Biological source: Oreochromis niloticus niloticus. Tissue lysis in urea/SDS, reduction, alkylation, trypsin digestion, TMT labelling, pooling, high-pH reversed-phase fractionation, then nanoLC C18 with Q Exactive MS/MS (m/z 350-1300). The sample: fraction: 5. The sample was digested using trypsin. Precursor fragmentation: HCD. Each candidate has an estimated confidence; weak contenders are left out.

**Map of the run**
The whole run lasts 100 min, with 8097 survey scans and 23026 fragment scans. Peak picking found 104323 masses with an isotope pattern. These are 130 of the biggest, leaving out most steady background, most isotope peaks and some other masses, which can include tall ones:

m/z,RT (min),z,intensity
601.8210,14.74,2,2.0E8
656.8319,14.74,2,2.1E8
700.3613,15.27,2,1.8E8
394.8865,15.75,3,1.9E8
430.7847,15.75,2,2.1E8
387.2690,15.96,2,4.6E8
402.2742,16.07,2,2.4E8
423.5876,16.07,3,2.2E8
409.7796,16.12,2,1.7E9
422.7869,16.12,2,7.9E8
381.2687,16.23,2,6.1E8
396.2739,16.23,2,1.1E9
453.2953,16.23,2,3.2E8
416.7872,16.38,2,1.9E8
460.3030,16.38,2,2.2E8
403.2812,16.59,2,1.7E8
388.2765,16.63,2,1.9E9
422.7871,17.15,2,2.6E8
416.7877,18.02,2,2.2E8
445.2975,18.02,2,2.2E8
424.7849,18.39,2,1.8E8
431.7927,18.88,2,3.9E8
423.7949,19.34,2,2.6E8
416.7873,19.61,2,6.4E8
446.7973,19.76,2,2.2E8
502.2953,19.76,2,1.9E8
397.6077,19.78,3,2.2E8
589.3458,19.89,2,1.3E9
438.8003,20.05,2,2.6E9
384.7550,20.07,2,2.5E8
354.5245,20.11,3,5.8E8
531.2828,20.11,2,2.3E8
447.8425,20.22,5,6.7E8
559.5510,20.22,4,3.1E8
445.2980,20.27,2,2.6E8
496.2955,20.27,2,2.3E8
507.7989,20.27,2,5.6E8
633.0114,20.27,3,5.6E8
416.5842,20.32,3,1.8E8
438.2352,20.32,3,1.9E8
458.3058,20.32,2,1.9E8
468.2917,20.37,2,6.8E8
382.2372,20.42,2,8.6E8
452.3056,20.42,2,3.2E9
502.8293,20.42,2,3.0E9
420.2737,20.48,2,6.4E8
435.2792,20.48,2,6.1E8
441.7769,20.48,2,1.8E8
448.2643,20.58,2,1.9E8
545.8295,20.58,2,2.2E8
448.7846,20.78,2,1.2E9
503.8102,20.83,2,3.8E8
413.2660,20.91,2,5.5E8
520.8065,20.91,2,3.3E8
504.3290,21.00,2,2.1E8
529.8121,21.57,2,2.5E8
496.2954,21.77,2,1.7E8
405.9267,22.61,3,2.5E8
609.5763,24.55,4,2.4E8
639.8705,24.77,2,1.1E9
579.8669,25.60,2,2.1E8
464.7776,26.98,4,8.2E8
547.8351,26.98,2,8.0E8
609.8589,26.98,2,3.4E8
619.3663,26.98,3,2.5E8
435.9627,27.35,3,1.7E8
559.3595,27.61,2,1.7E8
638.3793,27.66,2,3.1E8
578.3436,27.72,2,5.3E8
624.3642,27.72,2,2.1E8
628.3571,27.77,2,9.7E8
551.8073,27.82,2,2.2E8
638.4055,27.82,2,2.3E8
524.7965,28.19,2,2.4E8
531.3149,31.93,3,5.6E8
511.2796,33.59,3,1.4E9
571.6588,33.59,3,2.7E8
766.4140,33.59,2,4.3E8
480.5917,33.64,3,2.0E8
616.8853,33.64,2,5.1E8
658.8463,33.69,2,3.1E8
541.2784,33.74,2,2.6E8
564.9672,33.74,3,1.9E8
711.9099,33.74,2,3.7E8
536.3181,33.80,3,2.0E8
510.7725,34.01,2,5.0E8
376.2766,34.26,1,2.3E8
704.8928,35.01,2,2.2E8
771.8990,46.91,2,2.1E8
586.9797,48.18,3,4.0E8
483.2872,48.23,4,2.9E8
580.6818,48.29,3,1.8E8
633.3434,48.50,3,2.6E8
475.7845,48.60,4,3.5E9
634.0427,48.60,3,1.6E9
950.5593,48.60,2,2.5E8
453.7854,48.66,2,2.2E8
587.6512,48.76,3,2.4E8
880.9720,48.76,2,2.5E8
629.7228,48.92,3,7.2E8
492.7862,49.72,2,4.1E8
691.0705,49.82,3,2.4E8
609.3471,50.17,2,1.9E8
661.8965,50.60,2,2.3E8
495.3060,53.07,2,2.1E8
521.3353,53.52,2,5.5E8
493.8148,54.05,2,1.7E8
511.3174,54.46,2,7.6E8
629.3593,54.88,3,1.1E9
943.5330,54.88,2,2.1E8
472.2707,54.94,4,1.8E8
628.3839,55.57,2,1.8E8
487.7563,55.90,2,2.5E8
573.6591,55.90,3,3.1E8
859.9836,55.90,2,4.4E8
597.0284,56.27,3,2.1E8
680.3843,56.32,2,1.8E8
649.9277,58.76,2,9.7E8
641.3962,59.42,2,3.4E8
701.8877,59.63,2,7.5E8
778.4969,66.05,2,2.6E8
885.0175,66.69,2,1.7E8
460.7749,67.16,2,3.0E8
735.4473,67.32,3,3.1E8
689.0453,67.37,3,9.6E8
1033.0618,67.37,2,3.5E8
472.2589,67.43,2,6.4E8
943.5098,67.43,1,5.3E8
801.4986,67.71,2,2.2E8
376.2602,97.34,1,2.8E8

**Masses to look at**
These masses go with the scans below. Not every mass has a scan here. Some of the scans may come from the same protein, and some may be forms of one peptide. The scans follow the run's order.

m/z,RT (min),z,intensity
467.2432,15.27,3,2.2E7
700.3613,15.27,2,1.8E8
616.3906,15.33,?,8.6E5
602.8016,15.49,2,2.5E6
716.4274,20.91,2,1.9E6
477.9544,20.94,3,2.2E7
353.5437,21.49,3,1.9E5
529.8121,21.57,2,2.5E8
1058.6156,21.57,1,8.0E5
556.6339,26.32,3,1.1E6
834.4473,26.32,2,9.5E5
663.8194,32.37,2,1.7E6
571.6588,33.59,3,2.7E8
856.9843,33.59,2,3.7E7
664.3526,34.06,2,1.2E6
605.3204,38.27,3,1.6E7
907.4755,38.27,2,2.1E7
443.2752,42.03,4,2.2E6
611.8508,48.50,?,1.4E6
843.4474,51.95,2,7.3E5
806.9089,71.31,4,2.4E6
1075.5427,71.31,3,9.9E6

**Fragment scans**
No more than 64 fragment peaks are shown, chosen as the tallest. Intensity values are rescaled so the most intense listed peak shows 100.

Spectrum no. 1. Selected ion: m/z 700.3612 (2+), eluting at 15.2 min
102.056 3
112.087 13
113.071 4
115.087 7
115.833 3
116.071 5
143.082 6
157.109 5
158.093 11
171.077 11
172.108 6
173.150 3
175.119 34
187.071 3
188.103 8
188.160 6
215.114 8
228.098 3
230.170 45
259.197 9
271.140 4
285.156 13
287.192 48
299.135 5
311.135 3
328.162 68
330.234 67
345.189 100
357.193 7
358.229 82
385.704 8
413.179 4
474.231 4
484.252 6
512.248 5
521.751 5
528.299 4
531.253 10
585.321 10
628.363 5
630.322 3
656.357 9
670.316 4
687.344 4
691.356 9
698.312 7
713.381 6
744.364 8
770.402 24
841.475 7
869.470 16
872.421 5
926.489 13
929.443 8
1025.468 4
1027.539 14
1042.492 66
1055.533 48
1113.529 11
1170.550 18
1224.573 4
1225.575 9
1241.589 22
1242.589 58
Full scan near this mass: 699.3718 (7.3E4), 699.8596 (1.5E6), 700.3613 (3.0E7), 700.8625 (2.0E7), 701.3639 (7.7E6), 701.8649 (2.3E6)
Candidate: [+229.1629]-GAP[+15.9949]GGAGGVGEP[+15.9949]GR, probability 0.75
From: Collagen type I alpha 2 (COL1A2, G9M6I6), if the peptide is right
Explained peaks: imm(E) 102.06, imm(R-17) 112.09, internal P[+15.9949]G-28 143.08, y1-18 157.11, y1-17 158.09, internal P[+15.9949]G 171.08, y1 175.12, internal GE 187.07, y2-17 215.11, internal P[+15.9949]GG 228.10, cleaved tag 230.17, a1 259.20, internal GGVG 271.14, internal AGGV 285.16, b1 287.19, internal AP[+15.9949]GG 299.14, y3-17 328.16, a2 330.23, y3 345.19, b2 358.23, internal P[+15.9949]GGAGG 413.18, y4 474.23, y12^2+ 521.75, b4 528.30, y5 531.25, b5 585.32, a6 628.36, y6 630.32, b6 656.36, y7-17 670.32, y7 687.34, parent-18^2+ 691.36, b7 713.38, y8 744.36, b8 770.40, a9 841.48, b9 869.47, y10 872.42, b10 926.49, y11 929.44, y12-17 1025.47, a11 1027.54, y12 1042.49, b11 1055.53, y13 1113.53

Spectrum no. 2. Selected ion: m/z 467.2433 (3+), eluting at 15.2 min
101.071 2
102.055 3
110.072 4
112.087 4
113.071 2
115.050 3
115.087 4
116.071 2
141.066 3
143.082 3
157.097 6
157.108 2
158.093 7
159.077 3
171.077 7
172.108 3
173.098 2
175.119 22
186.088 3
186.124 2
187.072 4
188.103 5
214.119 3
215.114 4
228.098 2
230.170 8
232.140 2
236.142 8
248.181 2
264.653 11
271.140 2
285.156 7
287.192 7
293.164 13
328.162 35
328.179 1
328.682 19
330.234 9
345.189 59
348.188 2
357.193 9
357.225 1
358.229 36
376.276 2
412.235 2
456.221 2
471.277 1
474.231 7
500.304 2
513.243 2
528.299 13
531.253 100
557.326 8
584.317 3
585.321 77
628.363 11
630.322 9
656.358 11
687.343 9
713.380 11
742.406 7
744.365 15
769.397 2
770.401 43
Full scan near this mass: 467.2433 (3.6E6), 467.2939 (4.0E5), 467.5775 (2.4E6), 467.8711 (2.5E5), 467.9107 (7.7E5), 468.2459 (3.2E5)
Candidate: [+229.1629]-GAP[+15.9949]GGAGGVGEP[+15.9949]GR, probability 0.90
From: Collagen type I alpha 2 (COL1A2, G9M6I6)
Explained peaks: imm(E) 102.06, imm(R-17) 112.09, internal GG 115.05, internal P[+15.9949]G-28 143.08, internal GV 157.10, y1-18 157.11, y1-17 158.09, internal GE-28 159.08, internal P[+15.9949]G 171.08, y3^2+ 173.10, y1 175.12, internal GGA 186.09, internal GE 187.07, internal GGV 214.12, y2-17 215.11, internal P[+15.9949]GG 228.10, cleaved tag 230.17, y2 232.14, internal GGVG 271.14, internal AGGV 285.16, b1 287.19, y3-17 328.16, a2 330.23, y3 345.19, b2 358.23, y4-18 456.22, b3 471.28, y4 474.23, a4 500.30, y5-18 513.24, b4 528.30, y5 531.25, a5 557.33, b5 585.32, a6 628.36, y6 630.32, b6 656.36, y7 687.34, b7 713.38, a8 742.41, y8 744.37, b8 770.40

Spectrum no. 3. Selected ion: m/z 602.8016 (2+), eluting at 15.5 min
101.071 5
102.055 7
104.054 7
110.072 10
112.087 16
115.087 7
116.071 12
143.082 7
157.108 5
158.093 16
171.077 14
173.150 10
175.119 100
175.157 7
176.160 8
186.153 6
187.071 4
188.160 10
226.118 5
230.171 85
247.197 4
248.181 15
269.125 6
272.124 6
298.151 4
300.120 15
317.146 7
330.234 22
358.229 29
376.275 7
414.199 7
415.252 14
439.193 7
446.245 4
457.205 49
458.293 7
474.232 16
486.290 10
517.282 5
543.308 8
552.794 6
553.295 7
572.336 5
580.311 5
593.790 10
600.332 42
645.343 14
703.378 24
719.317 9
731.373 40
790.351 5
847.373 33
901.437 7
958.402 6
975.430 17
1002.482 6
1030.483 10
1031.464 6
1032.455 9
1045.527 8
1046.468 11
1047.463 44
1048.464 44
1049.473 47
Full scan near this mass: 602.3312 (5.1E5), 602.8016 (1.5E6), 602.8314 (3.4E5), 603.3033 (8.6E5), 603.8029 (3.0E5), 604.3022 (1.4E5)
Candidate: [+229.1629]-QGAGGMP[+15.9949]GER, probability 0.99
From: Collagen type I alpha 2 (COL1A2, G9M6I6)
Explained peaks: imm(Q) 101.07, imm(E) 102.06, imm(M) 104.05, imm(R-17) 112.09, internal P[+15.9949]G-28 143.08, y1-18 157.11, y1-17 158.09, internal P[+15.9949]G 171.08, y1 175.12, internal GE 187.07, cleaved tag 230.17, internal P[+15.9949]GE 300.12, a1 330.23, b1 358.23, b2 415.25, y4-17 457.21, a3 458.29, y4 474.23, b3 486.29, b4 543.31, a5 572.34, b5 600.33, a6 703.38, y7 719.32, b6 731.37, y8 790.35, y9 847.37, b8 901.44, b9 1030.48

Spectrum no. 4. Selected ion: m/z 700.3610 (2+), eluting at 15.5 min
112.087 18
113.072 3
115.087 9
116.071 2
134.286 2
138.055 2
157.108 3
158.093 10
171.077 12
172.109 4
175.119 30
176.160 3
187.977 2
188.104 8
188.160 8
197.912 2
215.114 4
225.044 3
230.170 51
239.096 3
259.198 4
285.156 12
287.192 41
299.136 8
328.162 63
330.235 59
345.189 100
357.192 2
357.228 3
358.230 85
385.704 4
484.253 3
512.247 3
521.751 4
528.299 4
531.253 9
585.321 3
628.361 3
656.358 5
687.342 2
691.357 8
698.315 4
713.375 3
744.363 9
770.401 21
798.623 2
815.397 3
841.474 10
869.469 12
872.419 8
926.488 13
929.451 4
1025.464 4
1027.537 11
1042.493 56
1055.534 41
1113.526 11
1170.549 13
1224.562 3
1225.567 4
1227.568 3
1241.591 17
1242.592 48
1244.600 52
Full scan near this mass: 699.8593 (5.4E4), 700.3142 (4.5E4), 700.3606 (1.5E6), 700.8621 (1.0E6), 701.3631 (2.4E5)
The same neutral mass as scan 2, at another charge and at about the same time. The peaks in common include scan 2's b6, b7, b8, y1, y3, y5, y7 and y8.
Candidate: [+229.1629]-GAP[+15.9949]GGAGGVGEP[+15.9949]GR, probability 0.75
From: Collagen type I alpha 2 (COL1A2, G9M6I6), if the peptide is right
Explained peaks: imm(R-17) 112.09, y1-18 157.11, y1-17 158.09, internal P[+15.9949]G 171.08, y1 175.12, y2-17 215.11, cleaved tag 230.17, a1 259.20, internal AGGV 285.16, b1 287.19, internal AP[+15.9949]GG 299.14, y3-17 328.16, a2 330.24, y3 345.19, b2 358.23, y12^2+ 521.75, b4 528.30, y5 531.25, b5 585.32, a6 628.36, b6 656.36, y7 687.34, parent-18^2+ 691.36, b7 713.38, y8 744.36, b8 770.40, y9 815.40, a9 841.47, b9 869.47, y10 872.42, b10 926.49, y11 929.45, y12-17 1025.46, a11 1027.54, y12 1042.49, b11 1055.53, y13 1113.53

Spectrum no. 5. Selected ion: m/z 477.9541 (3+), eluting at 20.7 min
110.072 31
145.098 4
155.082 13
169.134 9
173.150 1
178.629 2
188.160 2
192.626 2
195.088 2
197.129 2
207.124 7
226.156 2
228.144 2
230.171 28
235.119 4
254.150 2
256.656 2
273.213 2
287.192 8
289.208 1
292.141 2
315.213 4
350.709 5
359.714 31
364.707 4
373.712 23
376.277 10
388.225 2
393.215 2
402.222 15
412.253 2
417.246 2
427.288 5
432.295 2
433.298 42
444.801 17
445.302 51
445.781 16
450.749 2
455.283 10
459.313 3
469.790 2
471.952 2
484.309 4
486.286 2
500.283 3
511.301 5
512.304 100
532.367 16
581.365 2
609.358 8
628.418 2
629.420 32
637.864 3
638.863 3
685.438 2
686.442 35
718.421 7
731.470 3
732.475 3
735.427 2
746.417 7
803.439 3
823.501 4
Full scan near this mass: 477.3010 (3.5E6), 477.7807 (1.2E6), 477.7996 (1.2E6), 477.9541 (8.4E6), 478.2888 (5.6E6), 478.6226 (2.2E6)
Candidate: [+229.1629]-GPAGPHGPVGK[+229.1629], probability 0.99
From: Collagen type I alpha 2 (COL1A2, G9M6I6)
Explained peaks: imm(H) 110.07, internal GP 155.08, internal PV-28 169.13, internal HG 195.09, internal PV 197.13, internal PH-28 207.12, cleaved tag 230.17, internal PH 235.12, internal GPV 254.15, b1 287.19, internal GPH 292.14, y4^2+ 315.21, b6-18^2+ 364.71, b6^2+ 373.71, y1 376.28, b7-18^2+ 393.22, b7^2+ 402.22, y6^2+ 412.25, a3 427.29, y2 433.30, b8^2+ 450.75, b3 455.28, parent-18^3+ 471.95, a4 484.31, b9^2+ 500.28, b4 512.30, y3 532.37, a5 581.37, b5 609.36, y4 629.42, y5 686.44, a6 718.42, b6 746.42, b7 803.44, y6 823.50

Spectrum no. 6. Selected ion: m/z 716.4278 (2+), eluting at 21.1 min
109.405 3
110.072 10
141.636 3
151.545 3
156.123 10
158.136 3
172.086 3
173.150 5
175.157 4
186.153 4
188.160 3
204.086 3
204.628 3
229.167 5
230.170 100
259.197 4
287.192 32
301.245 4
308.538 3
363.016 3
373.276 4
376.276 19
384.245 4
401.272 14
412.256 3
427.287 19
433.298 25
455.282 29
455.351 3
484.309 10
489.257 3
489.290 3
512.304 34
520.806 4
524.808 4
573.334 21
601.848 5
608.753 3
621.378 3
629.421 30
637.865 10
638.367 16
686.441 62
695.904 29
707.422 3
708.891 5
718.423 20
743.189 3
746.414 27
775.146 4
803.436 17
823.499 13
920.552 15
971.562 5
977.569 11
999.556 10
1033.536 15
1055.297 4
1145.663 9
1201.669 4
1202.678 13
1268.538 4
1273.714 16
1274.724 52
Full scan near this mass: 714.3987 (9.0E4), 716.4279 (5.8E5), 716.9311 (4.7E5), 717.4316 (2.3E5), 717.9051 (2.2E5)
The same neutral mass as scan 5, at another charge and at about the same time. Recurring here: that scan's b6, b7, y1, y2, y4, y5, y6 and y6^2+.
Candidate: [+229.1629]-GPAGPHGPVGK[+229.1629], probability 0.99
From: Collagen type I alpha 2 (COL1A2, G9M6I6)
Explained peaks: imm(H) 110.07, cleaved tag 230.17, a1 259.20, b1 287.19, y1 376.28, b2 384.25, y6^2+ 412.26, a3 427.29, y2 433.30, b3 455.28, a4 484.31, y8^2+ 489.29, b4 512.30, y9^2+ 524.81, y10^2+ 573.33, y4 629.42, y5 686.44, parent-18^2+ 707.42, a6 718.42, b6 746.41, b7 803.44, y6 823.50, y7 920.55, a9 971.56, y8 977.57, b9 999.56, y10 1145.66

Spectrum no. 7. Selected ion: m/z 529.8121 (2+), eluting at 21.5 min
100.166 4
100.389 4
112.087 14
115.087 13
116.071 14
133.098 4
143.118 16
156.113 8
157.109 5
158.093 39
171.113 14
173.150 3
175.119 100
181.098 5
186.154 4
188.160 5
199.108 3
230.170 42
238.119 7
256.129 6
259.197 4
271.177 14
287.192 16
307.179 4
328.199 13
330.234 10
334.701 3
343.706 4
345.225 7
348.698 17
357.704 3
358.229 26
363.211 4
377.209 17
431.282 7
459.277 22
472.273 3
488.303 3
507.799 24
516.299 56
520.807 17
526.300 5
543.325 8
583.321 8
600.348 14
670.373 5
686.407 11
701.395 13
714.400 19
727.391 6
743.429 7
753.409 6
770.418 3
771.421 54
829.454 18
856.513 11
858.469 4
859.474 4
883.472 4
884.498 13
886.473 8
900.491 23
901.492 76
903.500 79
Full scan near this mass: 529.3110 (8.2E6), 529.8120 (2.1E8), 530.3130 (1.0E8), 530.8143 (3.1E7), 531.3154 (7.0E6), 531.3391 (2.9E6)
Candidate: [+229.1629]-GATGPTGLR, probability 0.99
From: Collagen type I alpha 2 (COL1A2, G9M6I6)
Explained peaks: imm(R-17) 112.09, internal GL-28 143.12, y1-18 157.11, y1-17 158.09, internal GL 171.11, y1 175.12, internal PT-18 181.10, internal PT 199.11, cleaved tag 230.17, internal TGP-18 238.12, internal TGP 256.13, a1 259.20, y2-17 271.18, b1 287.19, y3-17 328.20, a2 330.23, y3 345.23, b2 358.23, a3 431.28, b3 459.28, a4 488.30, b4 516.30, parent-18^2+ 520.81, y5-17 526.30, y5 543.33, y6-17 583.32, y6 600.35, a6 686.41, y7 701.40, b6 714.40, a7 743.43, b7-18 753.41, b7 771.42, a8 856.51, b8 884.50

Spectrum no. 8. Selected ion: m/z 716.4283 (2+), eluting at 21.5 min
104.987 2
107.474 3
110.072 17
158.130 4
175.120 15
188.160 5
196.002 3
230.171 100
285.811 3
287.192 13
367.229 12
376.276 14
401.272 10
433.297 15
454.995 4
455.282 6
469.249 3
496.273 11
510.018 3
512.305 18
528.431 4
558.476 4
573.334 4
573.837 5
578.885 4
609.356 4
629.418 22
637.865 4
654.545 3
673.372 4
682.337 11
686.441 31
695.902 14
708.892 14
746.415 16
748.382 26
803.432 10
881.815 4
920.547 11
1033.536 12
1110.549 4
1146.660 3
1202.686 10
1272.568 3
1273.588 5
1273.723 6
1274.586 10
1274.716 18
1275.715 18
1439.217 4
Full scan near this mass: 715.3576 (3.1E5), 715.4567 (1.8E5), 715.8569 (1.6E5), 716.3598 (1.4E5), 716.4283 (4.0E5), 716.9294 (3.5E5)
The same precursor as scan 6 and at about the same time. Recurring here: that scan's b6, b7, y1, y2, y4, y5, y7 and y10^2+.
Candidate: [+229.1629]-GPAGPHGPVGK[+229.1629], probability 0.99
From: Collagen type I alpha 2 (COL1A2, G9M6I6)
Explained peaks: imm(H) 110.07, cleaved tag 230.17, b1 287.19, y1 376.28, y2 433.30, b3 455.28, b4 512.31, y10^2+ 573.33, b5 609.36, y4 629.42, y5 686.44, b6 746.42, b7 803.43, y7 920.55

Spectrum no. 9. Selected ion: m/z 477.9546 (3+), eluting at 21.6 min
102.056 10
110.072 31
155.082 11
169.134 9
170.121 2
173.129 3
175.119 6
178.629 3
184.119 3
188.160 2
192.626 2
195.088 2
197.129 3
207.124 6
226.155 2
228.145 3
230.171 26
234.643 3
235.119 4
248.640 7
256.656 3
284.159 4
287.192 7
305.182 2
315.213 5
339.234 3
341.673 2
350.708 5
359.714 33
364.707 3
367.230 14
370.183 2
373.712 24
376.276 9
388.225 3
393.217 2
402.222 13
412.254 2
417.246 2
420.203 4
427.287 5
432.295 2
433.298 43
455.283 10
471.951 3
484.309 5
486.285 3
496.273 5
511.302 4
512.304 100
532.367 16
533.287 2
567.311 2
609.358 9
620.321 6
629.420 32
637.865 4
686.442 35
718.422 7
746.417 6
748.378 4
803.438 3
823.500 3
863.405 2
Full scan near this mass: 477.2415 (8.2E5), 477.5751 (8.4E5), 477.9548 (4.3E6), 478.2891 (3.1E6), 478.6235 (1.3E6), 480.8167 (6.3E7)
Same neutral mass as scan 8, in a different charge state and at about the same time. The peaks in common include that scan's b4, b5, b6, b7, y1, y2, y4 and y5.
Candidate: [+229.1629]-GPAGPHGPVGK[+229.1629], probability 0.99
From: Collagen type I alpha 2 (COL1A2, G9M6I6)
Explained peaks: imm(H) 110.07, internal GP 155.08, internal PV-28 169.13, internal HG 195.09, internal PV 197.13, internal PH-28 207.12, cleaved tag 230.17, internal PH 235.12, b1 287.19, y4^2+ 315.21, b6-18^2+ 364.71, b6^2+ 373.71, y1 376.28, b7-18^2+ 393.22, b7^2+ 402.22, y6^2+ 412.25, a3 427.29, y2 433.30, b3 455.28, parent-18^3+ 471.95, a4 484.31, b4 512.30, y3 532.37, b5 609.36, y4 629.42, y5 686.44, a6 718.42, b6 746.42, b7 803.44, y6 823.50

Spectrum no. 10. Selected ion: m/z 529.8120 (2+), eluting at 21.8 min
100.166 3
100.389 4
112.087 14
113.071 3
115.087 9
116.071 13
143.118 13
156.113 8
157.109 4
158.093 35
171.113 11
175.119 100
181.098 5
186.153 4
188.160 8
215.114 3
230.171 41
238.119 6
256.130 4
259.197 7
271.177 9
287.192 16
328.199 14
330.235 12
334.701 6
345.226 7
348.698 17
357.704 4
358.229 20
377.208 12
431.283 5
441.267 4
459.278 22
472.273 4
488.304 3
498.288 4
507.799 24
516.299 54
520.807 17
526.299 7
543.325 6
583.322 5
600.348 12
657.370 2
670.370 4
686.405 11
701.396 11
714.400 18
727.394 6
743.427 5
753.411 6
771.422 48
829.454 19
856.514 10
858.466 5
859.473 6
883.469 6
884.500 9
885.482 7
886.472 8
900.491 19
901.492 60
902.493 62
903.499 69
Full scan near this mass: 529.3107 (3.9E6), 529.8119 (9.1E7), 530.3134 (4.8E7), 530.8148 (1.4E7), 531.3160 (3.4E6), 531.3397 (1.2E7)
The same precursor as scan 7 and at about the same time. Shared peaks include scan 7's b6, b7, b8, y1, y3, y5, y6 and y7.
Candidate: [+229.1629]-GATGPTGLR, probability 0.99
From: Collagen type I alpha 2 (COL1A2, G9M6I6)
Explained peaks: imm(R-17) 112.09, internal GL-28 143.12, y1-18 157.11, y1-17 158.09, internal GL 171.11, y1 175.12, cleaved tag 230.17, internal TGP-18 238.12, internal TGP 256.13, a1 259.20, y2-17 271.18, b1 287.19, y3-17 328.20, a2 330.24, y3 345.23, b2 358.23, a3 431.28, b3-18 441.27, b3 459.28, a4 488.30, b4-18 498.29, b4 516.30, parent-18^2+ 520.81, y5-17 526.30, y5 543.33, y6-17 583.32, y6 600.35, a6 686.41, y7 701.40, b6 714.40, a7 743.43, b7-18 753.41, b7 771.42, a8 856.51, b8 884.50

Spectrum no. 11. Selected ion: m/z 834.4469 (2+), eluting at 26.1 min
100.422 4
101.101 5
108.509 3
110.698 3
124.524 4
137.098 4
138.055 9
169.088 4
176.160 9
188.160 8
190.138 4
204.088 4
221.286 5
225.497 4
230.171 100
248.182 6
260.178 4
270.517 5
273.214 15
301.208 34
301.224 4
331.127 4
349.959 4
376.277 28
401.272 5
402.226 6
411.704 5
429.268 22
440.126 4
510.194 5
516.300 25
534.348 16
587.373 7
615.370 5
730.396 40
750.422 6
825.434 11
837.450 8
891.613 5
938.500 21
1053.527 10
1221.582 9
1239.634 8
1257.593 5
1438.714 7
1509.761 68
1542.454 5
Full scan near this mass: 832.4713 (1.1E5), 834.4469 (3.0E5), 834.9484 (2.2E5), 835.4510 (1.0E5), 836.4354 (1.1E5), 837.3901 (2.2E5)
Candidate: [+229.1629]-AQSVDTSSESAK[+229.1629], probability 0.99
From: Synapsin-1 (syn2b, A0A669BWJ1)
Explained peaks: cleaved tag 230.17, a1 273.21, b1 301.21, y1 376.28, a2 401.27, b2 429.27, b3 516.30, y3 534.35, a4 587.37, b4 615.37, b5 730.40, y5 750.42, y6 837.45, y7 938.50, y8 1053.53, b10 1221.58, y10 1239.63

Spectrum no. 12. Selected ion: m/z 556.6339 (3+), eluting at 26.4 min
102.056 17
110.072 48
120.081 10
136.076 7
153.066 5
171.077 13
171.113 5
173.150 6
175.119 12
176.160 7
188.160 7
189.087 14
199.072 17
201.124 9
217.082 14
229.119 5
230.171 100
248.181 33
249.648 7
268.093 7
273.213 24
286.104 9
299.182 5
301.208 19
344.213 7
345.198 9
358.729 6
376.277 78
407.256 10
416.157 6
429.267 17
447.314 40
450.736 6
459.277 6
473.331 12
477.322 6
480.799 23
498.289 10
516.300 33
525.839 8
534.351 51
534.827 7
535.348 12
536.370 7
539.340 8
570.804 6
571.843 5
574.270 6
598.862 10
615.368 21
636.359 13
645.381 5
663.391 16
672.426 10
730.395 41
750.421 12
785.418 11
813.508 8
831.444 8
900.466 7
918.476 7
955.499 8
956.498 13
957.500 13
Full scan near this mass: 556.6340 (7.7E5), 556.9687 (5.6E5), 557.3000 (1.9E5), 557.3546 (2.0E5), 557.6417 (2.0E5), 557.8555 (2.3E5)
The same neutral mass as scan 11, at another charge and at about the same time. The peaks in common include scan 11's b1, b2, b3, b4, b5, y1, y3 and y5.
Candidate: [+229.1629]-AQSVDTSSESAK[+229.1629], probability 0.99
From: Synapsin-1 (syn2b, A0A669BWJ1)
Explained peaks: imm(E) 102.06, cleaved tag 230.17, a1 273.21, b1 301.21, y1 376.28, b2 429.27, y2 447.31, b3-18 498.29, b3 516.30, y3 534.35, b4 615.37, y4-18 645.38, y4 663.39, b5 730.40, y5 750.42, b6 831.44, b7-18 900.47, b7 918.48

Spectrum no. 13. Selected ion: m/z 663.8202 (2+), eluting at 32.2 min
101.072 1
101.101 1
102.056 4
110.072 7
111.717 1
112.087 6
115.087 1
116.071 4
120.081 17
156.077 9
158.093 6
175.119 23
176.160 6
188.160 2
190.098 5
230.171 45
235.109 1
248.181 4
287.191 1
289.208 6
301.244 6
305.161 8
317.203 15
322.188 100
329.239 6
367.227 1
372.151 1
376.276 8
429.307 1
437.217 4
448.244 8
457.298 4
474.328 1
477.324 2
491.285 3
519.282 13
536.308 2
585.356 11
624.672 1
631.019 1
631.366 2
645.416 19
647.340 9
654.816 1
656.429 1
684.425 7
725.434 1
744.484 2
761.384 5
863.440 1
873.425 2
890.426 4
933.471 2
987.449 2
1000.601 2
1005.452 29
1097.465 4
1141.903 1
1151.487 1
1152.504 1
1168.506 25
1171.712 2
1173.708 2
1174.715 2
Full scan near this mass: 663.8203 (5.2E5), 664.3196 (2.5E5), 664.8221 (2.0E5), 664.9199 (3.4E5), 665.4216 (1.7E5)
Candidate: [+229.1629]-SMAQNEDFR, probability 0.99
From: Synapsin-1 (syn2b, A0A669BWJ1)
Explained peaks: imm(Q) 101.07, imm(E) 102.06, imm(R-17) 112.09, imm(F) 120.08, y1-17 158.09, y1 175.12, cleaved tag 230.17, a1 289.21, y2-17 305.16, b1 317.20, y2 322.19, internal QNE 372.15, y3 437.22, b2 448.24, a3 491.29, b3 519.28, b4 647.34, parent-18^2+ 654.82, b5 761.38, b6 890.43, b7-18 987.45, b7 1005.45

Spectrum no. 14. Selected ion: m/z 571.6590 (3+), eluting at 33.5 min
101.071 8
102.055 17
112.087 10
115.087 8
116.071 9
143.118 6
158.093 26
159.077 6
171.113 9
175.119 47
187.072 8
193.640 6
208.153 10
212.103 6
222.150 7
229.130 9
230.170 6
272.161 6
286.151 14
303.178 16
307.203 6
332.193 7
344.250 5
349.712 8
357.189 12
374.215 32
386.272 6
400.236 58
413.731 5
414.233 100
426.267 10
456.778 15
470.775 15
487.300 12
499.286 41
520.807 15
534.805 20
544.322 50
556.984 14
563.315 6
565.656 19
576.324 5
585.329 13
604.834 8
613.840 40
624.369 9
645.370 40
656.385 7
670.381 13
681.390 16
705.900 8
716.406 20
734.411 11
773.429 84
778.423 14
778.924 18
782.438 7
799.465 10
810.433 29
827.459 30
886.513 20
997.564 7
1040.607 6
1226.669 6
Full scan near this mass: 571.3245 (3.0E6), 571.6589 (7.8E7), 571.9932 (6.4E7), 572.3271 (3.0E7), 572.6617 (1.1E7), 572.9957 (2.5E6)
Candidate: [+229.1629]-RGPTGEIGATGLAGAR, probability 0.99
From: Collagen type I alpha 2 (COL1A2, G9M6I6)
Explained peaks: imm(E) 102.06, imm(R-17) 112.09, internal IG-28 143.12, y1-17 158.09, internal TG 159.08, internal IG 171.11, y1 175.12, internal GE 187.07, b1^2+ 193.64, b2^2+ 222.15, y2-17 229.13, cleaved tag 230.17, internal TGL 272.16, y3-17 286.15, y3 303.18, b5^2+ 349.71, y4-17 357.19, y4 374.22, b1 386.27, b6^2+ 414.23, b2-17 426.27, b7^2+ 470.78, y5 487.30, b8^2+ 499.29, b9^2+ 534.81, y6 544.32, parent-18^3+ 565.66, b10-18^2+ 576.32, b10^2+ 585.33, b11-18^2+ 604.83, b11^2+ 613.84, b4-17 624.37, y7 645.37, b12^2+ 670.38, b5-17 681.39, b13^2+ 705.90, y8 716.41, b14^2+ 734.41, y9 773.43, a6 799.47, b6-17 810.43, b6 827.46, y10 886.51, b8 997.56, b11 1226.67

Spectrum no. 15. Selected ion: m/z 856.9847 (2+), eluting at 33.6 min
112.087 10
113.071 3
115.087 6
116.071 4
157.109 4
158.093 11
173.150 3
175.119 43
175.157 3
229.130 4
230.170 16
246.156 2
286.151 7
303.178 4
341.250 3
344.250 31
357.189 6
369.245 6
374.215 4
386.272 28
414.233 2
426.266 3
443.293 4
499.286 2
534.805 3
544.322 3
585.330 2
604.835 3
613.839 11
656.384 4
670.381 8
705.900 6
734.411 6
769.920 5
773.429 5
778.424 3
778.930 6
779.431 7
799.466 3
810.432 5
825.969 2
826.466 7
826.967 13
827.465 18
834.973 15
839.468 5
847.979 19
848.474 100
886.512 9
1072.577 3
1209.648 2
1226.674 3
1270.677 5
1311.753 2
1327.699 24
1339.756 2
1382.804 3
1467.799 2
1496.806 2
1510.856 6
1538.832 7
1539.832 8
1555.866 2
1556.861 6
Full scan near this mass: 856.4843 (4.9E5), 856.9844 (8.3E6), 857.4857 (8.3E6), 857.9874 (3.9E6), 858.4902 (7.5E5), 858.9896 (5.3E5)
Same neutral mass as scan 14, at another charge and at about the same time. The peaks in common include scan 14's b13^2+, b14^2+, y1, y3, y4, y6, y9 and y10.
Candidate: [+229.1629]-RGPTGEIGATGLAGAR, probability 0.99
From: Collagen type I alpha 2 (COL1A2, G9M6I6)
Explained peaks: imm(R-17) 112.09, y1-18 157.11, y1-17 158.09, y1 175.12, y2-17 229.13, cleaved tag 230.17, y2 246.16, y3-17 286.15, y3 303.18, y4-17 357.19, y4 374.22, b1 386.27, b2-17 426.27, b2 443.29, b8^2+ 499.29, b9^2+ 534.81, y6 544.32, b10^2+ 585.33, b11-18^2+ 604.84, b11^2+ 613.84, b12^2+ 670.38, b13^2+ 705.90, b14^2+ 734.41, y9 773.43, a6 799.47, b6-17 810.43, b6 827.47, parent-18^2+ 847.98, parent-17^2+ 848.47, y10 886.51, y12 1072.58, b11-17 1209.65, b11 1226.67, y14 1270.68, a12 1311.75, y15 1327.70, b12 1339.76

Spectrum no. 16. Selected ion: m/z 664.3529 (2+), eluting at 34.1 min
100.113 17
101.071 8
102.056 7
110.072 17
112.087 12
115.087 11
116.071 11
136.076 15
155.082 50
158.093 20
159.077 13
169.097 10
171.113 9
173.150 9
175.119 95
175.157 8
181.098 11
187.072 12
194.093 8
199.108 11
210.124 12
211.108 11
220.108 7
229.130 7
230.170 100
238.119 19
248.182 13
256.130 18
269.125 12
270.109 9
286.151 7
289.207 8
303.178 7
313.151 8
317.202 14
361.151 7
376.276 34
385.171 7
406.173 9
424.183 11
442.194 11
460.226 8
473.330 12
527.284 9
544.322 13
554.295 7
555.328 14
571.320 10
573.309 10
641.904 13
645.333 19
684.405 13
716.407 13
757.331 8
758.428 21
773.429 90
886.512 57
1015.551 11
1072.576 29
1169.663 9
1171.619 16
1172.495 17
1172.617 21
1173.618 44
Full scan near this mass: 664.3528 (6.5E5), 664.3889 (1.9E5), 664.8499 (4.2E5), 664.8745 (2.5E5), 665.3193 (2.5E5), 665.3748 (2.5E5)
Against scan 15, this peptide measures about 385.26 Da lighter. Recurring here: scan 15's y1, y3, y6, y9, y10 and y12. Shifted by that mass: scan 15's b6 to 442.19 (b5 here).
Candidate: GPTGEIGATGLAGAR, probability 0.99
From: Collagen type I alpha 2 (COL1A2, G9M6I6)
Explained peaks: imm(E) 102.06, imm(R-17) 112.09, b2 155.08, y1-17 158.09, internal TG 159.08, internal IG 171.11, y1 175.12, internal PT-18 181.10, internal GE 187.07, internal PT 199.11, y2-17 229.13, b3-18 238.12, b3 256.13, y3-17 286.15, y3 303.18, b4 313.15, internal PTGE 385.17, b5-18 424.18, b5 442.19, y6 544.32, y8 716.41, y9 773.43, y10 886.51, y11 1015.55, y12 1072.58, y13 1173.62

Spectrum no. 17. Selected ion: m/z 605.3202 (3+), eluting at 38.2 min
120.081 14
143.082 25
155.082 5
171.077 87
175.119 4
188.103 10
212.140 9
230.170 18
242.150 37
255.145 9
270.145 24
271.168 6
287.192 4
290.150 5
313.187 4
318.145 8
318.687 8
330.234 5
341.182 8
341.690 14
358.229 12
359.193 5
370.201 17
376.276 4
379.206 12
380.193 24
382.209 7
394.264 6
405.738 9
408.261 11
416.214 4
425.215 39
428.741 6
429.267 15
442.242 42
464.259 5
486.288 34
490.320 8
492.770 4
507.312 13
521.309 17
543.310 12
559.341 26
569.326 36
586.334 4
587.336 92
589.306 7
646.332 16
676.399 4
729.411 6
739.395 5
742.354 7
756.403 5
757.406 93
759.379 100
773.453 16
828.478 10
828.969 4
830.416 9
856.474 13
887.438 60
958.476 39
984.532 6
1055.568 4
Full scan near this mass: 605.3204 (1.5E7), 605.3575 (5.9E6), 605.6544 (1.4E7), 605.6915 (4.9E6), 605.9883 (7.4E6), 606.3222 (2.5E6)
Candidate: [+229.1629]-GAAGTP[+15.9949]GVAGAP[+15.9949]GFP[+15.9949]GPR, probability 0.70
From: Collagen type I alpha 2 (COL1A2, G9M6I6), if the peptide is right
Explained peaks: imm(F) 120.08, internal AA 143.08, internal GP 155.08, internal P[+15.9949]G 171.08, y1 175.12, cleaved tag 230.17, y2-17 255.15, internal P[+15.9949]GV 270.15, b1 287.19, internal P[+15.9949]GF 318.15, a2 330.23, internal P[+15.9949]GVA 341.18, b2 358.23, y7^2+ 380.19, y4-17 425.22, b3 429.27, y4 442.24, b4 486.29, a5 559.34, b5-18 569.33, b5 587.34, y5 589.31, y6 646.33, a7 729.41, b7-18 739.40, y7-17 742.35, b7 757.41, y7 759.38, a8 828.48, y8 830.42, b8 856.47, y9 887.44, y10 958.48, b10 984.53, b11 1055.57

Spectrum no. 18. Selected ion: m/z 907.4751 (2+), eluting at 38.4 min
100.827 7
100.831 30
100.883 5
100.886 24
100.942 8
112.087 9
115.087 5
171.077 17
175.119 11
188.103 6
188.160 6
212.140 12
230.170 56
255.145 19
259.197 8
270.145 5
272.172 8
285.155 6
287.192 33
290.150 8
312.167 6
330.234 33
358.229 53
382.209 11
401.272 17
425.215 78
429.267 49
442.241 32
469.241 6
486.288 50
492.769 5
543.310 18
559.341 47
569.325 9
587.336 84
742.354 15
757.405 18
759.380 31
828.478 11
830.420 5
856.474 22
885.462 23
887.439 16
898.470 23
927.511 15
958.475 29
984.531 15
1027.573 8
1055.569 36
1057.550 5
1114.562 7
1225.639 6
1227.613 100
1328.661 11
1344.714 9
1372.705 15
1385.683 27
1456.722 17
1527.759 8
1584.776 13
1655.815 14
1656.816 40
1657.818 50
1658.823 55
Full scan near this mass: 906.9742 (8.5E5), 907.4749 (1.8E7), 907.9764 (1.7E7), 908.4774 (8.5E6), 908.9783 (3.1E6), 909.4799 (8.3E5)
Candidate: [+229.1629]-GAAGTP[+15.9949]GVAGAP[+15.9949]GFP[+15.9949]GPR, probability 0.75
From: Collagen type I alpha 2 (COL1A2, G9M6I6), if the peptide is right
Explained peaks: imm(R-17) 112.09, internal P[+15.9949]G 171.08, y1 175.12, cleaved tag 230.17, y2-17 255.15, a1 259.20, internal P[+15.9949]GV 270.15, y2 272.17, internal GVAG 285.16, b1 287.19, y3-17 312.17, a2 330.23, b2 358.23, a3 401.27, y4-17 425.22, b3 429.27, y4 442.24, internal P[+15.9949]GVAGA 469.24, b4 486.29, a5 559.34, b5-18 569.33, b5 587.34, y7-17 742.35, b7 757.41, y7 759.38, a8 828.48, y8 830.42, b8 856.47, y9 887.44, parent-18^2+ 898.47, b9 927.51, y10 958.48, b10 984.53, a11 1027.57, b11 1055.57, y11 1057.55, y12 1114.56, b13 1225.64, y13 1227.61, y14 1328.66, a14 1344.71, b14 1372.71, y15 1385.68, y16 1456.72, y17 1527.76

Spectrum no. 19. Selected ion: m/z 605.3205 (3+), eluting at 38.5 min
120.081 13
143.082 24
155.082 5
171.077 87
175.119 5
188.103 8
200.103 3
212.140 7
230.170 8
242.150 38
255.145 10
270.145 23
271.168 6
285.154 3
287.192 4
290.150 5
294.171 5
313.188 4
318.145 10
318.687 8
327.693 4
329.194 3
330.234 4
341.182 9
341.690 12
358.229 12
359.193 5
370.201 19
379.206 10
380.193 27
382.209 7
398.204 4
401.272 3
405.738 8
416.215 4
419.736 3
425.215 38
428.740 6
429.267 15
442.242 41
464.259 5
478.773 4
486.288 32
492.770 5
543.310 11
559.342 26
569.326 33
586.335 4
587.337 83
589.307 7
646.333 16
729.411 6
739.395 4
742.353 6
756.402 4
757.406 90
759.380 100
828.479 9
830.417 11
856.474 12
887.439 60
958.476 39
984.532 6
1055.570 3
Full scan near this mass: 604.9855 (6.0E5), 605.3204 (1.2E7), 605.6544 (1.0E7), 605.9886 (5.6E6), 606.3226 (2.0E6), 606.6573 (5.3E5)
Candidate: [+229.1629]-GAAGTP[+15.9949]GVAGAP[+15.9949]GFP[+15.9949]GPR, probability 0.75
From: Collagen type I alpha 2 (COL1A2, G9M6I6), if the peptide is right
Explained peaks: imm(F) 120.08, internal AA 143.08, internal GP 155.08, internal P[+15.9949]G 171.08, y1 175.12, internal AAG 200.10, cleaved tag 230.17, y2-17 255.15, internal P[+15.9949]GV 270.15, internal GVAG 285.15, b1 287.19, internal P[+15.9949]GF 318.15, y3 329.19, a2 330.23, internal P[+15.9949]GVA 341.18, b2 358.23, y7^2+ 380.19, internal P[+15.9949]GVAG 398.20, a3 401.27, y4-17 425.22, b3 429.27, y4 442.24, b4 486.29, a5 559.34, b5-18 569.33, b5 587.34, y5 589.31, y6 646.33, a7 729.41, b7-18 739.40, y7-17 742.35, b7 757.41, y7 759.38, a8 828.48, y8 830.42, b8 856.47, y9 887.44, y10 958.48, b10 984.53, b11 1055.57

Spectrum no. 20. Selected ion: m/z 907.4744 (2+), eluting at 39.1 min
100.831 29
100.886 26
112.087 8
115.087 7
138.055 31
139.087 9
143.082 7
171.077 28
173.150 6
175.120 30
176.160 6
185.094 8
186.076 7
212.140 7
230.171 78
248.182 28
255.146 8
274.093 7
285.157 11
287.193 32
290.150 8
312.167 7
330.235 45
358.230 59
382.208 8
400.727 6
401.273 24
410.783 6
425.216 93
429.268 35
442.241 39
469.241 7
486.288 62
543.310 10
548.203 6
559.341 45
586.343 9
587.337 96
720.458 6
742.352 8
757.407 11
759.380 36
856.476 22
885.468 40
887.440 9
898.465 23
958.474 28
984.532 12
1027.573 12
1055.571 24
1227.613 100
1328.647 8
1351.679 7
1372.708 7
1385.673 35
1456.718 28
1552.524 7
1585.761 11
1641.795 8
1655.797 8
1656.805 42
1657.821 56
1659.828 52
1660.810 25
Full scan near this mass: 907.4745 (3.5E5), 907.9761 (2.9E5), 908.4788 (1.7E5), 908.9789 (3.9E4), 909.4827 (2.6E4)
Candidate: [+229.1629]-GAAGTP[+15.9949]GVAGAP[+15.9949]GFP[+15.9949]GPR, probability 0.70
From: Collagen type I alpha 2 (COL1A2, G9M6I6), if the peptide is right
Explained peaks: imm(R-17) 112.09, internal AA-28 115.09, internal AA 143.08, internal P[+15.9949]G 171.08, y1 175.12, internal AP[+15.9949] 185.09, cleaved tag 230.17, y2-17 255.15, internal GVAG 285.16, b1 287.19, y3-17 312.17, a2 330.24, b2 358.23, a3 401.27, y4-17 425.22, b3 429.27, y4 442.24, internal P[+15.9949]GVAGA 469.24, b4 486.29, a5 559.34, b5 587.34, y7-17 742.35, b7 757.41, y7 759.38, b8 856.48, y9 887.44, parent-18^2+ 898.47, y10 958.47, b10 984.53, a11 1027.57, b11 1055.57, y13 1227.61, b14 1372.71, y15 1385.67, y16 1456.72

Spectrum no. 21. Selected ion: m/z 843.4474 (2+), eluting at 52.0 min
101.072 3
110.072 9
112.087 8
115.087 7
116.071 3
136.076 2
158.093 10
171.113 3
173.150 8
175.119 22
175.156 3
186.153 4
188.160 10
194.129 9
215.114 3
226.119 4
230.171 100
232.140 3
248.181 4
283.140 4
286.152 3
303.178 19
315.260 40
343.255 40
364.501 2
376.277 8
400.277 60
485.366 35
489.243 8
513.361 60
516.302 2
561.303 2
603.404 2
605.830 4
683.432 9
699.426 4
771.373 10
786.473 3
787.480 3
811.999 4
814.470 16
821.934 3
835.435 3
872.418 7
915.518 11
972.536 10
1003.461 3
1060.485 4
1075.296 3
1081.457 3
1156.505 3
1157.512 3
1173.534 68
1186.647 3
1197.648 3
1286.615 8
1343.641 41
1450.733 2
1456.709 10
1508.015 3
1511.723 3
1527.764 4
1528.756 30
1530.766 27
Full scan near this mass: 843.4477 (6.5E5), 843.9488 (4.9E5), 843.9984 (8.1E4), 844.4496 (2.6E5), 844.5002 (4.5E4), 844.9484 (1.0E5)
Candidate: [+229.1629]-IGLP[+15.9949]GMTGPQGEAGR, probability 0.99
From: Collagen type I alpha 2 (COL1A2, G9M6I6)
Explained peaks: imm(Q) 101.07, imm(R-17) 112.09, y1-17 158.09, internal GL 171.11, y1 175.12, y2-17 215.11, internal PQ 226.12, cleaved tag 230.17, y2 232.14, internal GPQ 283.14, y3-17 286.15, y3 303.18, a1 315.26, b1 343.26, b2 400.28, a3 485.37, y5 489.24, b3 513.36, b5 683.43, y8 771.37, a6 786.47, a6 13C 787.48, b6 814.47, y9 872.42, b7 915.52, b8 972.54, y10 1003.46, y11 1060.49, y12-17 1156.51, y12-17 13C 1157.51, y12 1173.53, b10 1197.65, y13 1286.62, y14 1343.64

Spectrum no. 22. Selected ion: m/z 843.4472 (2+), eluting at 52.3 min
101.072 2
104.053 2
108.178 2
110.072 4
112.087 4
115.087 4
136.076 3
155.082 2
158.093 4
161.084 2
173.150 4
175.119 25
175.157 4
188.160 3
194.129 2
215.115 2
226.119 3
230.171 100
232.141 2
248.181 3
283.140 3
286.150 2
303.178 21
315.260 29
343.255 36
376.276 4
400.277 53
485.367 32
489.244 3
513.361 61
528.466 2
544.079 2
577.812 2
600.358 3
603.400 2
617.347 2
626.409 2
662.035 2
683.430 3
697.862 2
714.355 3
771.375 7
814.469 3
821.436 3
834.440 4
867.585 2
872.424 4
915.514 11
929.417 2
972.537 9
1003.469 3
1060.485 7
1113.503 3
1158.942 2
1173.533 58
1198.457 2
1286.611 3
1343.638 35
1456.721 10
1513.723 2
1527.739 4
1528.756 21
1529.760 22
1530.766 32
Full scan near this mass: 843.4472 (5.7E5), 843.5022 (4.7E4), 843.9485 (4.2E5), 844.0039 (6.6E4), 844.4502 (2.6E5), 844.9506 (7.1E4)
The same precursor as scan 21 and at about the same time. The peaks in common include scan 21's y5, y8, y9, y10, y11, y12, y13 and y14.
Candidate: [+229.1629]-IGLP[+15.9949]GMTGPQGEAGR, probability 0.99
From: Collagen type I alpha 2 (COL1A2, G9M6I6)
Explained peaks: imm(Q) 101.07, imm(M) 104.05, imm(R-17) 112.09, internal GP 155.08, y1-17 158.09, y1 175.12, y2-17 215.12, internal PQ 226.12, cleaved tag 230.17, y2 232.14, internal GPQ 283.14, y3-17 286.15, y3 303.18, a1 315.26, b1 343.26, b2 400.28, a3 485.37, y5 489.24, b3 513.36, b4 626.41, b5 683.43, y7 714.36, y8 771.38, b6 814.47, parent-18^2+ 834.44, y9 872.42, b7 915.51, b8 972.54, y10 1003.47, y11 1060.49, y12 1173.53, y13 1286.61, y14 1343.64

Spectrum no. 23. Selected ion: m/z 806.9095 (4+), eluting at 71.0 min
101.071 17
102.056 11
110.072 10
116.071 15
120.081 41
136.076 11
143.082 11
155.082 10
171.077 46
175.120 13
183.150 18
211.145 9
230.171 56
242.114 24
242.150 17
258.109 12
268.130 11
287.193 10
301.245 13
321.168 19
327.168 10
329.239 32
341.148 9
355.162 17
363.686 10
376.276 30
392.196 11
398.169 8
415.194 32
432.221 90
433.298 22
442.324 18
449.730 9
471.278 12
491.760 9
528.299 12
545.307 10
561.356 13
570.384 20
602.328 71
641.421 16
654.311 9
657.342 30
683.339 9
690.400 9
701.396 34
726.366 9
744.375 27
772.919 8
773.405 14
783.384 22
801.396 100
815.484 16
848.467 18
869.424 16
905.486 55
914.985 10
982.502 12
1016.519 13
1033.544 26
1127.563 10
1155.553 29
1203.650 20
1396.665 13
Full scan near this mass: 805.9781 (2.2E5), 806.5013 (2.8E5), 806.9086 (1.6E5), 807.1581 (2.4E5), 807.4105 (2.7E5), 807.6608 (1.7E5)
Candidate: [+229.1629]-GPSGESGPP[+15.9949]GSP[+15.9949]GAP[+15.9949]GTSGPLGLQGFVGLP[+15.9949]GSR, probability 0.65
From: Collagen type I alpha 2 (COL1A2, G9M6I6), if the peptide is right
Explained peaks: imm(Q) 101.07, imm(E) 102.06, imm(F) 120.08, internal P[+15.9949]G-28 143.08, internal GP 155.08, internal P[+15.9949]G 171.08, y1 175.12, internal PL-28 183.15, internal PL 211.15, cleaved tag 230.17, internal PSG 242.11, internal LQ 242.15, internal P[+15.9949]GS 258.11, internal GPP[+15.9949] 268.13, b1 287.19, internal SGPP[+15.9949] 355.16, y4-17 415.19, y4 432.22, b3 471.28, b4 528.30, y5 545.31, y6 602.33, b5 657.34, y7 701.40, b6-18 726.37, b6 744.38, a7 773.41, b7-18 783.38, b7 801.40, y8 848.47, y9 905.49, y19^2+ 914.99, y10-17 1016.52, y10 1033.54, a11 1127.56, b11 1155.55, y12 1203.65, b14 1396.67

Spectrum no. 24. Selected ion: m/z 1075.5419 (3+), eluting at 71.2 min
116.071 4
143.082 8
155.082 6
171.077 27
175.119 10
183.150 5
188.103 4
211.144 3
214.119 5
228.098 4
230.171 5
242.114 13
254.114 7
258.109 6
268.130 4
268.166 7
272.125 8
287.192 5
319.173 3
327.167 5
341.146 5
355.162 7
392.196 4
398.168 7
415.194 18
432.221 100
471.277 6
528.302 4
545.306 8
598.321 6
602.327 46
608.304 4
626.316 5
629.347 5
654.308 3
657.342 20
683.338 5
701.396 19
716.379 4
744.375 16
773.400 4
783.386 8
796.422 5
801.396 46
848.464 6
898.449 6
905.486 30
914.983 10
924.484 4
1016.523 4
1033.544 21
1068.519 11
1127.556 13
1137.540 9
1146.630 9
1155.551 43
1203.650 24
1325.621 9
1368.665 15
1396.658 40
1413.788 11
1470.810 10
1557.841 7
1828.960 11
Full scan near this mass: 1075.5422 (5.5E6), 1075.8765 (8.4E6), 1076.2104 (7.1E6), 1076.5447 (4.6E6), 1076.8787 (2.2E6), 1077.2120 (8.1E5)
Candidate: [+229.1629]-GPSGESGPP[+15.9949]GSP[+15.9949]GAP[+15.9949]GTSGPLGLQGFVGLP[+15.9949]GSR, probability 0.75
From: Collagen type I alpha 2 (COL1A2, G9M6I6), if the peptide is right
Explained peaks: internal P[+15.9949]G-28 143.08, internal GP 155.08, internal P[+15.9949]G 171.08, y1 175.12, internal PL-28 183.15, internal PL 211.14, cleaved tag 230.17, internal PSG 242.11, internal P[+15.9949]GT-18 254.11, internal P[+15.9949]GS 258.11, internal GPP[+15.9949] 268.13, internal GPL 268.17, internal P[+15.9949]GT 272.13, b1 287.19, y3 319.17, internal SGPP[+15.9949] 355.16, y4-17 415.19, y4 432.22, b3 471.28, b4 528.30, y5 545.31, y6 602.33, a5 629.35, b5 657.34, y7 701.40, a6 716.38, b6 744.38, a7 773.40, b7-18 783.39, b7 801.40, y8 848.46, b8 898.45, y9 905.49, y19^2+ 914.98, y10-17 1016.52, y10 1033.54, b10 1068.52, a11 1127.56, b11-18 1137.54, y11 1146.63, b11 1155.55, y12 1203.65, b13 1325.62, y30-18^2+ 1368.67, b14 1396.66, y14 1413.79, y15 1470.81, y16 1557.84, y19 1828.96

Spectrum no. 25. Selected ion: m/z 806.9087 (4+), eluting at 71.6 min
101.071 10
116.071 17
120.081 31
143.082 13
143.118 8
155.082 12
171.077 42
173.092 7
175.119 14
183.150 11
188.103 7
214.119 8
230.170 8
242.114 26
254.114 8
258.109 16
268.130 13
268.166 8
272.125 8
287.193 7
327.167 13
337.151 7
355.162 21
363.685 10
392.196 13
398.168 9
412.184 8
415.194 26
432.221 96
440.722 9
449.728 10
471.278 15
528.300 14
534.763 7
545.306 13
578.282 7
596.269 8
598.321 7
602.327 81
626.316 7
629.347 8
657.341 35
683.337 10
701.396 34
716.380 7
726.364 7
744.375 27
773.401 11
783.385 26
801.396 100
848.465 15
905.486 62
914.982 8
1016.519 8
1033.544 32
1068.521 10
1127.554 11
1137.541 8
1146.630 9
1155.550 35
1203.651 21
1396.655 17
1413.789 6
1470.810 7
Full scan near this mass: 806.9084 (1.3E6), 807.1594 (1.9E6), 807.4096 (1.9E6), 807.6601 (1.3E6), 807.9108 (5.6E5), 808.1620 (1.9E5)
Candidate: [+229.1629]-GPSGESGPP[+15.9949]GSP[+15.9949]GAP[+15.9949]GTSGPLGLQGFVGLP[+15.9949]GSR, probability 0.70
From: Collagen type I alpha 2 (COL1A2, G9M6I6), if the peptide is right
Explained peaks: imm(Q) 101.07, imm(F) 120.08, internal P[+15.9949]G-28 143.08, internal GP 155.08, internal P[+15.9949]G 171.08, y1 175.12, cleaved tag 230.17, internal PSG 242.11, internal P[+15.9949]GT-18 254.11, internal P[+15.9949]GS 258.11, internal GPP[+15.9949] 268.13, internal GPL 268.17, internal P[+15.9949]GT 272.13, b1 287.19, internal SGPP[+15.9949] 355.16, internal P[+15.9949]GAP[+15.9949]G 412.18, y4-17 415.19, y4 432.22, b3 471.28, b4 528.30, y5 545.31, y6 602.33, a5 629.35, b5 657.34, y7 701.40, a6 716.38, b6-18 726.36, b6 744.38, a7 773.40, b7-18 783.39, b7 801.40, y8 848.47, y9 905.49, y19^2+ 914.98, y10-17 1016.52, y10 1033.54, b10 1068.52, a11 1127.55, b11-18 1137.54, y11 1146.63, b11 1155.55, y12 1203.65, b14 1396.66, y14 1413.79, y15 1470.81

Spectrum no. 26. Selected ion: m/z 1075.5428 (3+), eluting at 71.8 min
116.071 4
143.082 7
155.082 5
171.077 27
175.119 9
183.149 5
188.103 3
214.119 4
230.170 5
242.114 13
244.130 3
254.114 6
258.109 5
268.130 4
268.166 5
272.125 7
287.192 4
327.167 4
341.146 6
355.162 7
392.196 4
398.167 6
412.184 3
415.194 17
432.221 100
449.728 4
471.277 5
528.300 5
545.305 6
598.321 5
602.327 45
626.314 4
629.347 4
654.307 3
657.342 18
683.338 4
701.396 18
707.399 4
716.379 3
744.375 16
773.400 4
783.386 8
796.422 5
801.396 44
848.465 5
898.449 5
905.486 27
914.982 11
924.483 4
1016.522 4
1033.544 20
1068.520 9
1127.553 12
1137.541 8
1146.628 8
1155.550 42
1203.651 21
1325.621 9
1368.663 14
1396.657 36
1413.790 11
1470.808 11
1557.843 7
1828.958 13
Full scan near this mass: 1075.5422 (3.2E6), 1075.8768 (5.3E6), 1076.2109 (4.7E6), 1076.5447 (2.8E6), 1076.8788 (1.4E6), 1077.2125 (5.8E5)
Candidate: [+229.1629]-GPSGESGPP[+15.9949]GSP[+15.9949]GAP[+15.9949]GTSGPLGLQGFVGLP[+15.9949]GSR, probability 0.75
From: Collagen type I alpha 2 (COL1A2, G9M6I6), if the peptide is right
Explained peaks: internal P[+15.9949]G-28 143.08, internal GP 155.08, internal P[+15.9949]G 171.08, y1 175.12, cleaved tag 230.17, internal PSG 242.11, internal P[+15.9949]GT-18 254.11, internal P[+15.9949]GS 258.11, internal GPP[+15.9949] 268.13, internal GPL 268.17, internal P[+15.9949]GT 272.13, b1 287.19, internal SGPP[+15.9949] 355.16, internal P[+15.9949]GAP[+15.9949]G 412.18, y4-17 415.19, y4 432.22, b3 471.28, b4 528.30, y5 545.31, y6 602.33, a5 629.35, b5 657.34, y7 701.40, y14^2+ 707.40, a6 716.38, b6 744.38, a7 773.40, b7-18 783.39, b7 801.40, y8 848.47, b8 898.45, y9 905.49, y19^2+ 914.98, y10-17 1016.52, y10 1033.54, b10 1068.52, a11 1127.55, b11-18 1137.54, y11 1146.63, b11 1155.55, y12 1203.65, b13 1325.62, y30-18^2+ 1368.66, b14 1396.66, y14 1413.79, y15 1470.81, y16 1557.84, y19 1828.96

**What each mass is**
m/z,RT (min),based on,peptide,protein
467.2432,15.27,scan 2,[+229.1629]-GAP[+15.9949]GGAGGVGEP[+15.9949]GR,COL1A2
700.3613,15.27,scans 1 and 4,[+229.1629]-GAP[+15.9949]GGAGGVGEP[+15.9949]GR (uncertain),"COL1A2, if the peptide is right"
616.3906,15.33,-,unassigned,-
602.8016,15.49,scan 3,[+229.1629]-QGAGGMP[+15.9949]GER,COL1A2
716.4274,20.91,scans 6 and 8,[+229.1629]-GPAGPHGPVGK[+229.1629],COL1A2
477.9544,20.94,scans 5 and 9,[+229.1629]-GPAGPHGPVGK[+229.1629],COL1A2
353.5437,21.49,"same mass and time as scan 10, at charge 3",[+229.1629]-GATGPTGLR,COL1A2
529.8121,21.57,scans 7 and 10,[+229.1629]-GATGPTGLR,COL1A2
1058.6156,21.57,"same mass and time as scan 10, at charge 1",[+229.1629]-GATGPTGLR,COL1A2
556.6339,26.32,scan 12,[+229.1629]-AQSVDTSSESAK[+229.1629],syn2b
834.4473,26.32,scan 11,[+229.1629]-AQSVDTSSESAK[+229.1629],syn2b
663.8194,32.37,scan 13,[+229.1629]-SMAQNEDFR,syn2b
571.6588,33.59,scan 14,[+229.1629]-RGPTGEIGATGLAGAR,COL1A2
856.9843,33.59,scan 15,[+229.1629]-RGPTGEIGATGLAGAR,COL1A2
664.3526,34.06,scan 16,GPTGEIGATGLAGAR,COL1A2
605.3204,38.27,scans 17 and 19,[+229.1629]-GAAGTP[+15.9949]GVAGAP[+15.9949]GFP[+15.9949]GPR (uncertain),"COL1A2, if the peptide is right"
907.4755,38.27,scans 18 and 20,[+229.1629]-GAAGTP[+15.9949]GVAGAP[+15.9949]GFP[+15.9949]GPR (uncertain),"COL1A2, if the peptide is right"
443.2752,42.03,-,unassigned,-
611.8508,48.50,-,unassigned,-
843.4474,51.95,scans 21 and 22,[+229.1629]-IGLP[+15.9949]GMTGPQGEAGR,COL1A2
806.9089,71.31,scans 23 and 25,[+229.1629]-GPSGESGPP[+15.9949]GSP[+15.9949]GAP[+15.9949]GTSGPLGLQGFVGLP[+15.9949]GSR (uncertain),"COL1A2, if the peptide is right"
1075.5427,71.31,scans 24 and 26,[+229.1629]-GPSGESGPP[+15.9949]GSP[+15.9949]GAP[+15.9949]GTSGPLGLQGFVGLP[+15.9949]GSR (uncertain),"COL1A2, if the peptide is right"

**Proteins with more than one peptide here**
- Scans 2, 3, 5, 6, 7, 8, 9, 10, 14, 15, 16, 21 and 22: 7 peptides of Collagen type I alpha 2 (COL1A2, G9M6I6). These scans cover residues 369-384, 499-507, 624-633, 871-884, 900-914 and 1042-1052 of its 1350 residues. Scans 1, 4, 17, 18, 19, 20, 23, 24, 25 and 26 may belong here too.
- Scans 11, 12 and 13: 2 peptides of Synapsin-1 (syn2b, A0A669BWJ1). These scans cover residues 208-216 and 490-501 of its 812 residues.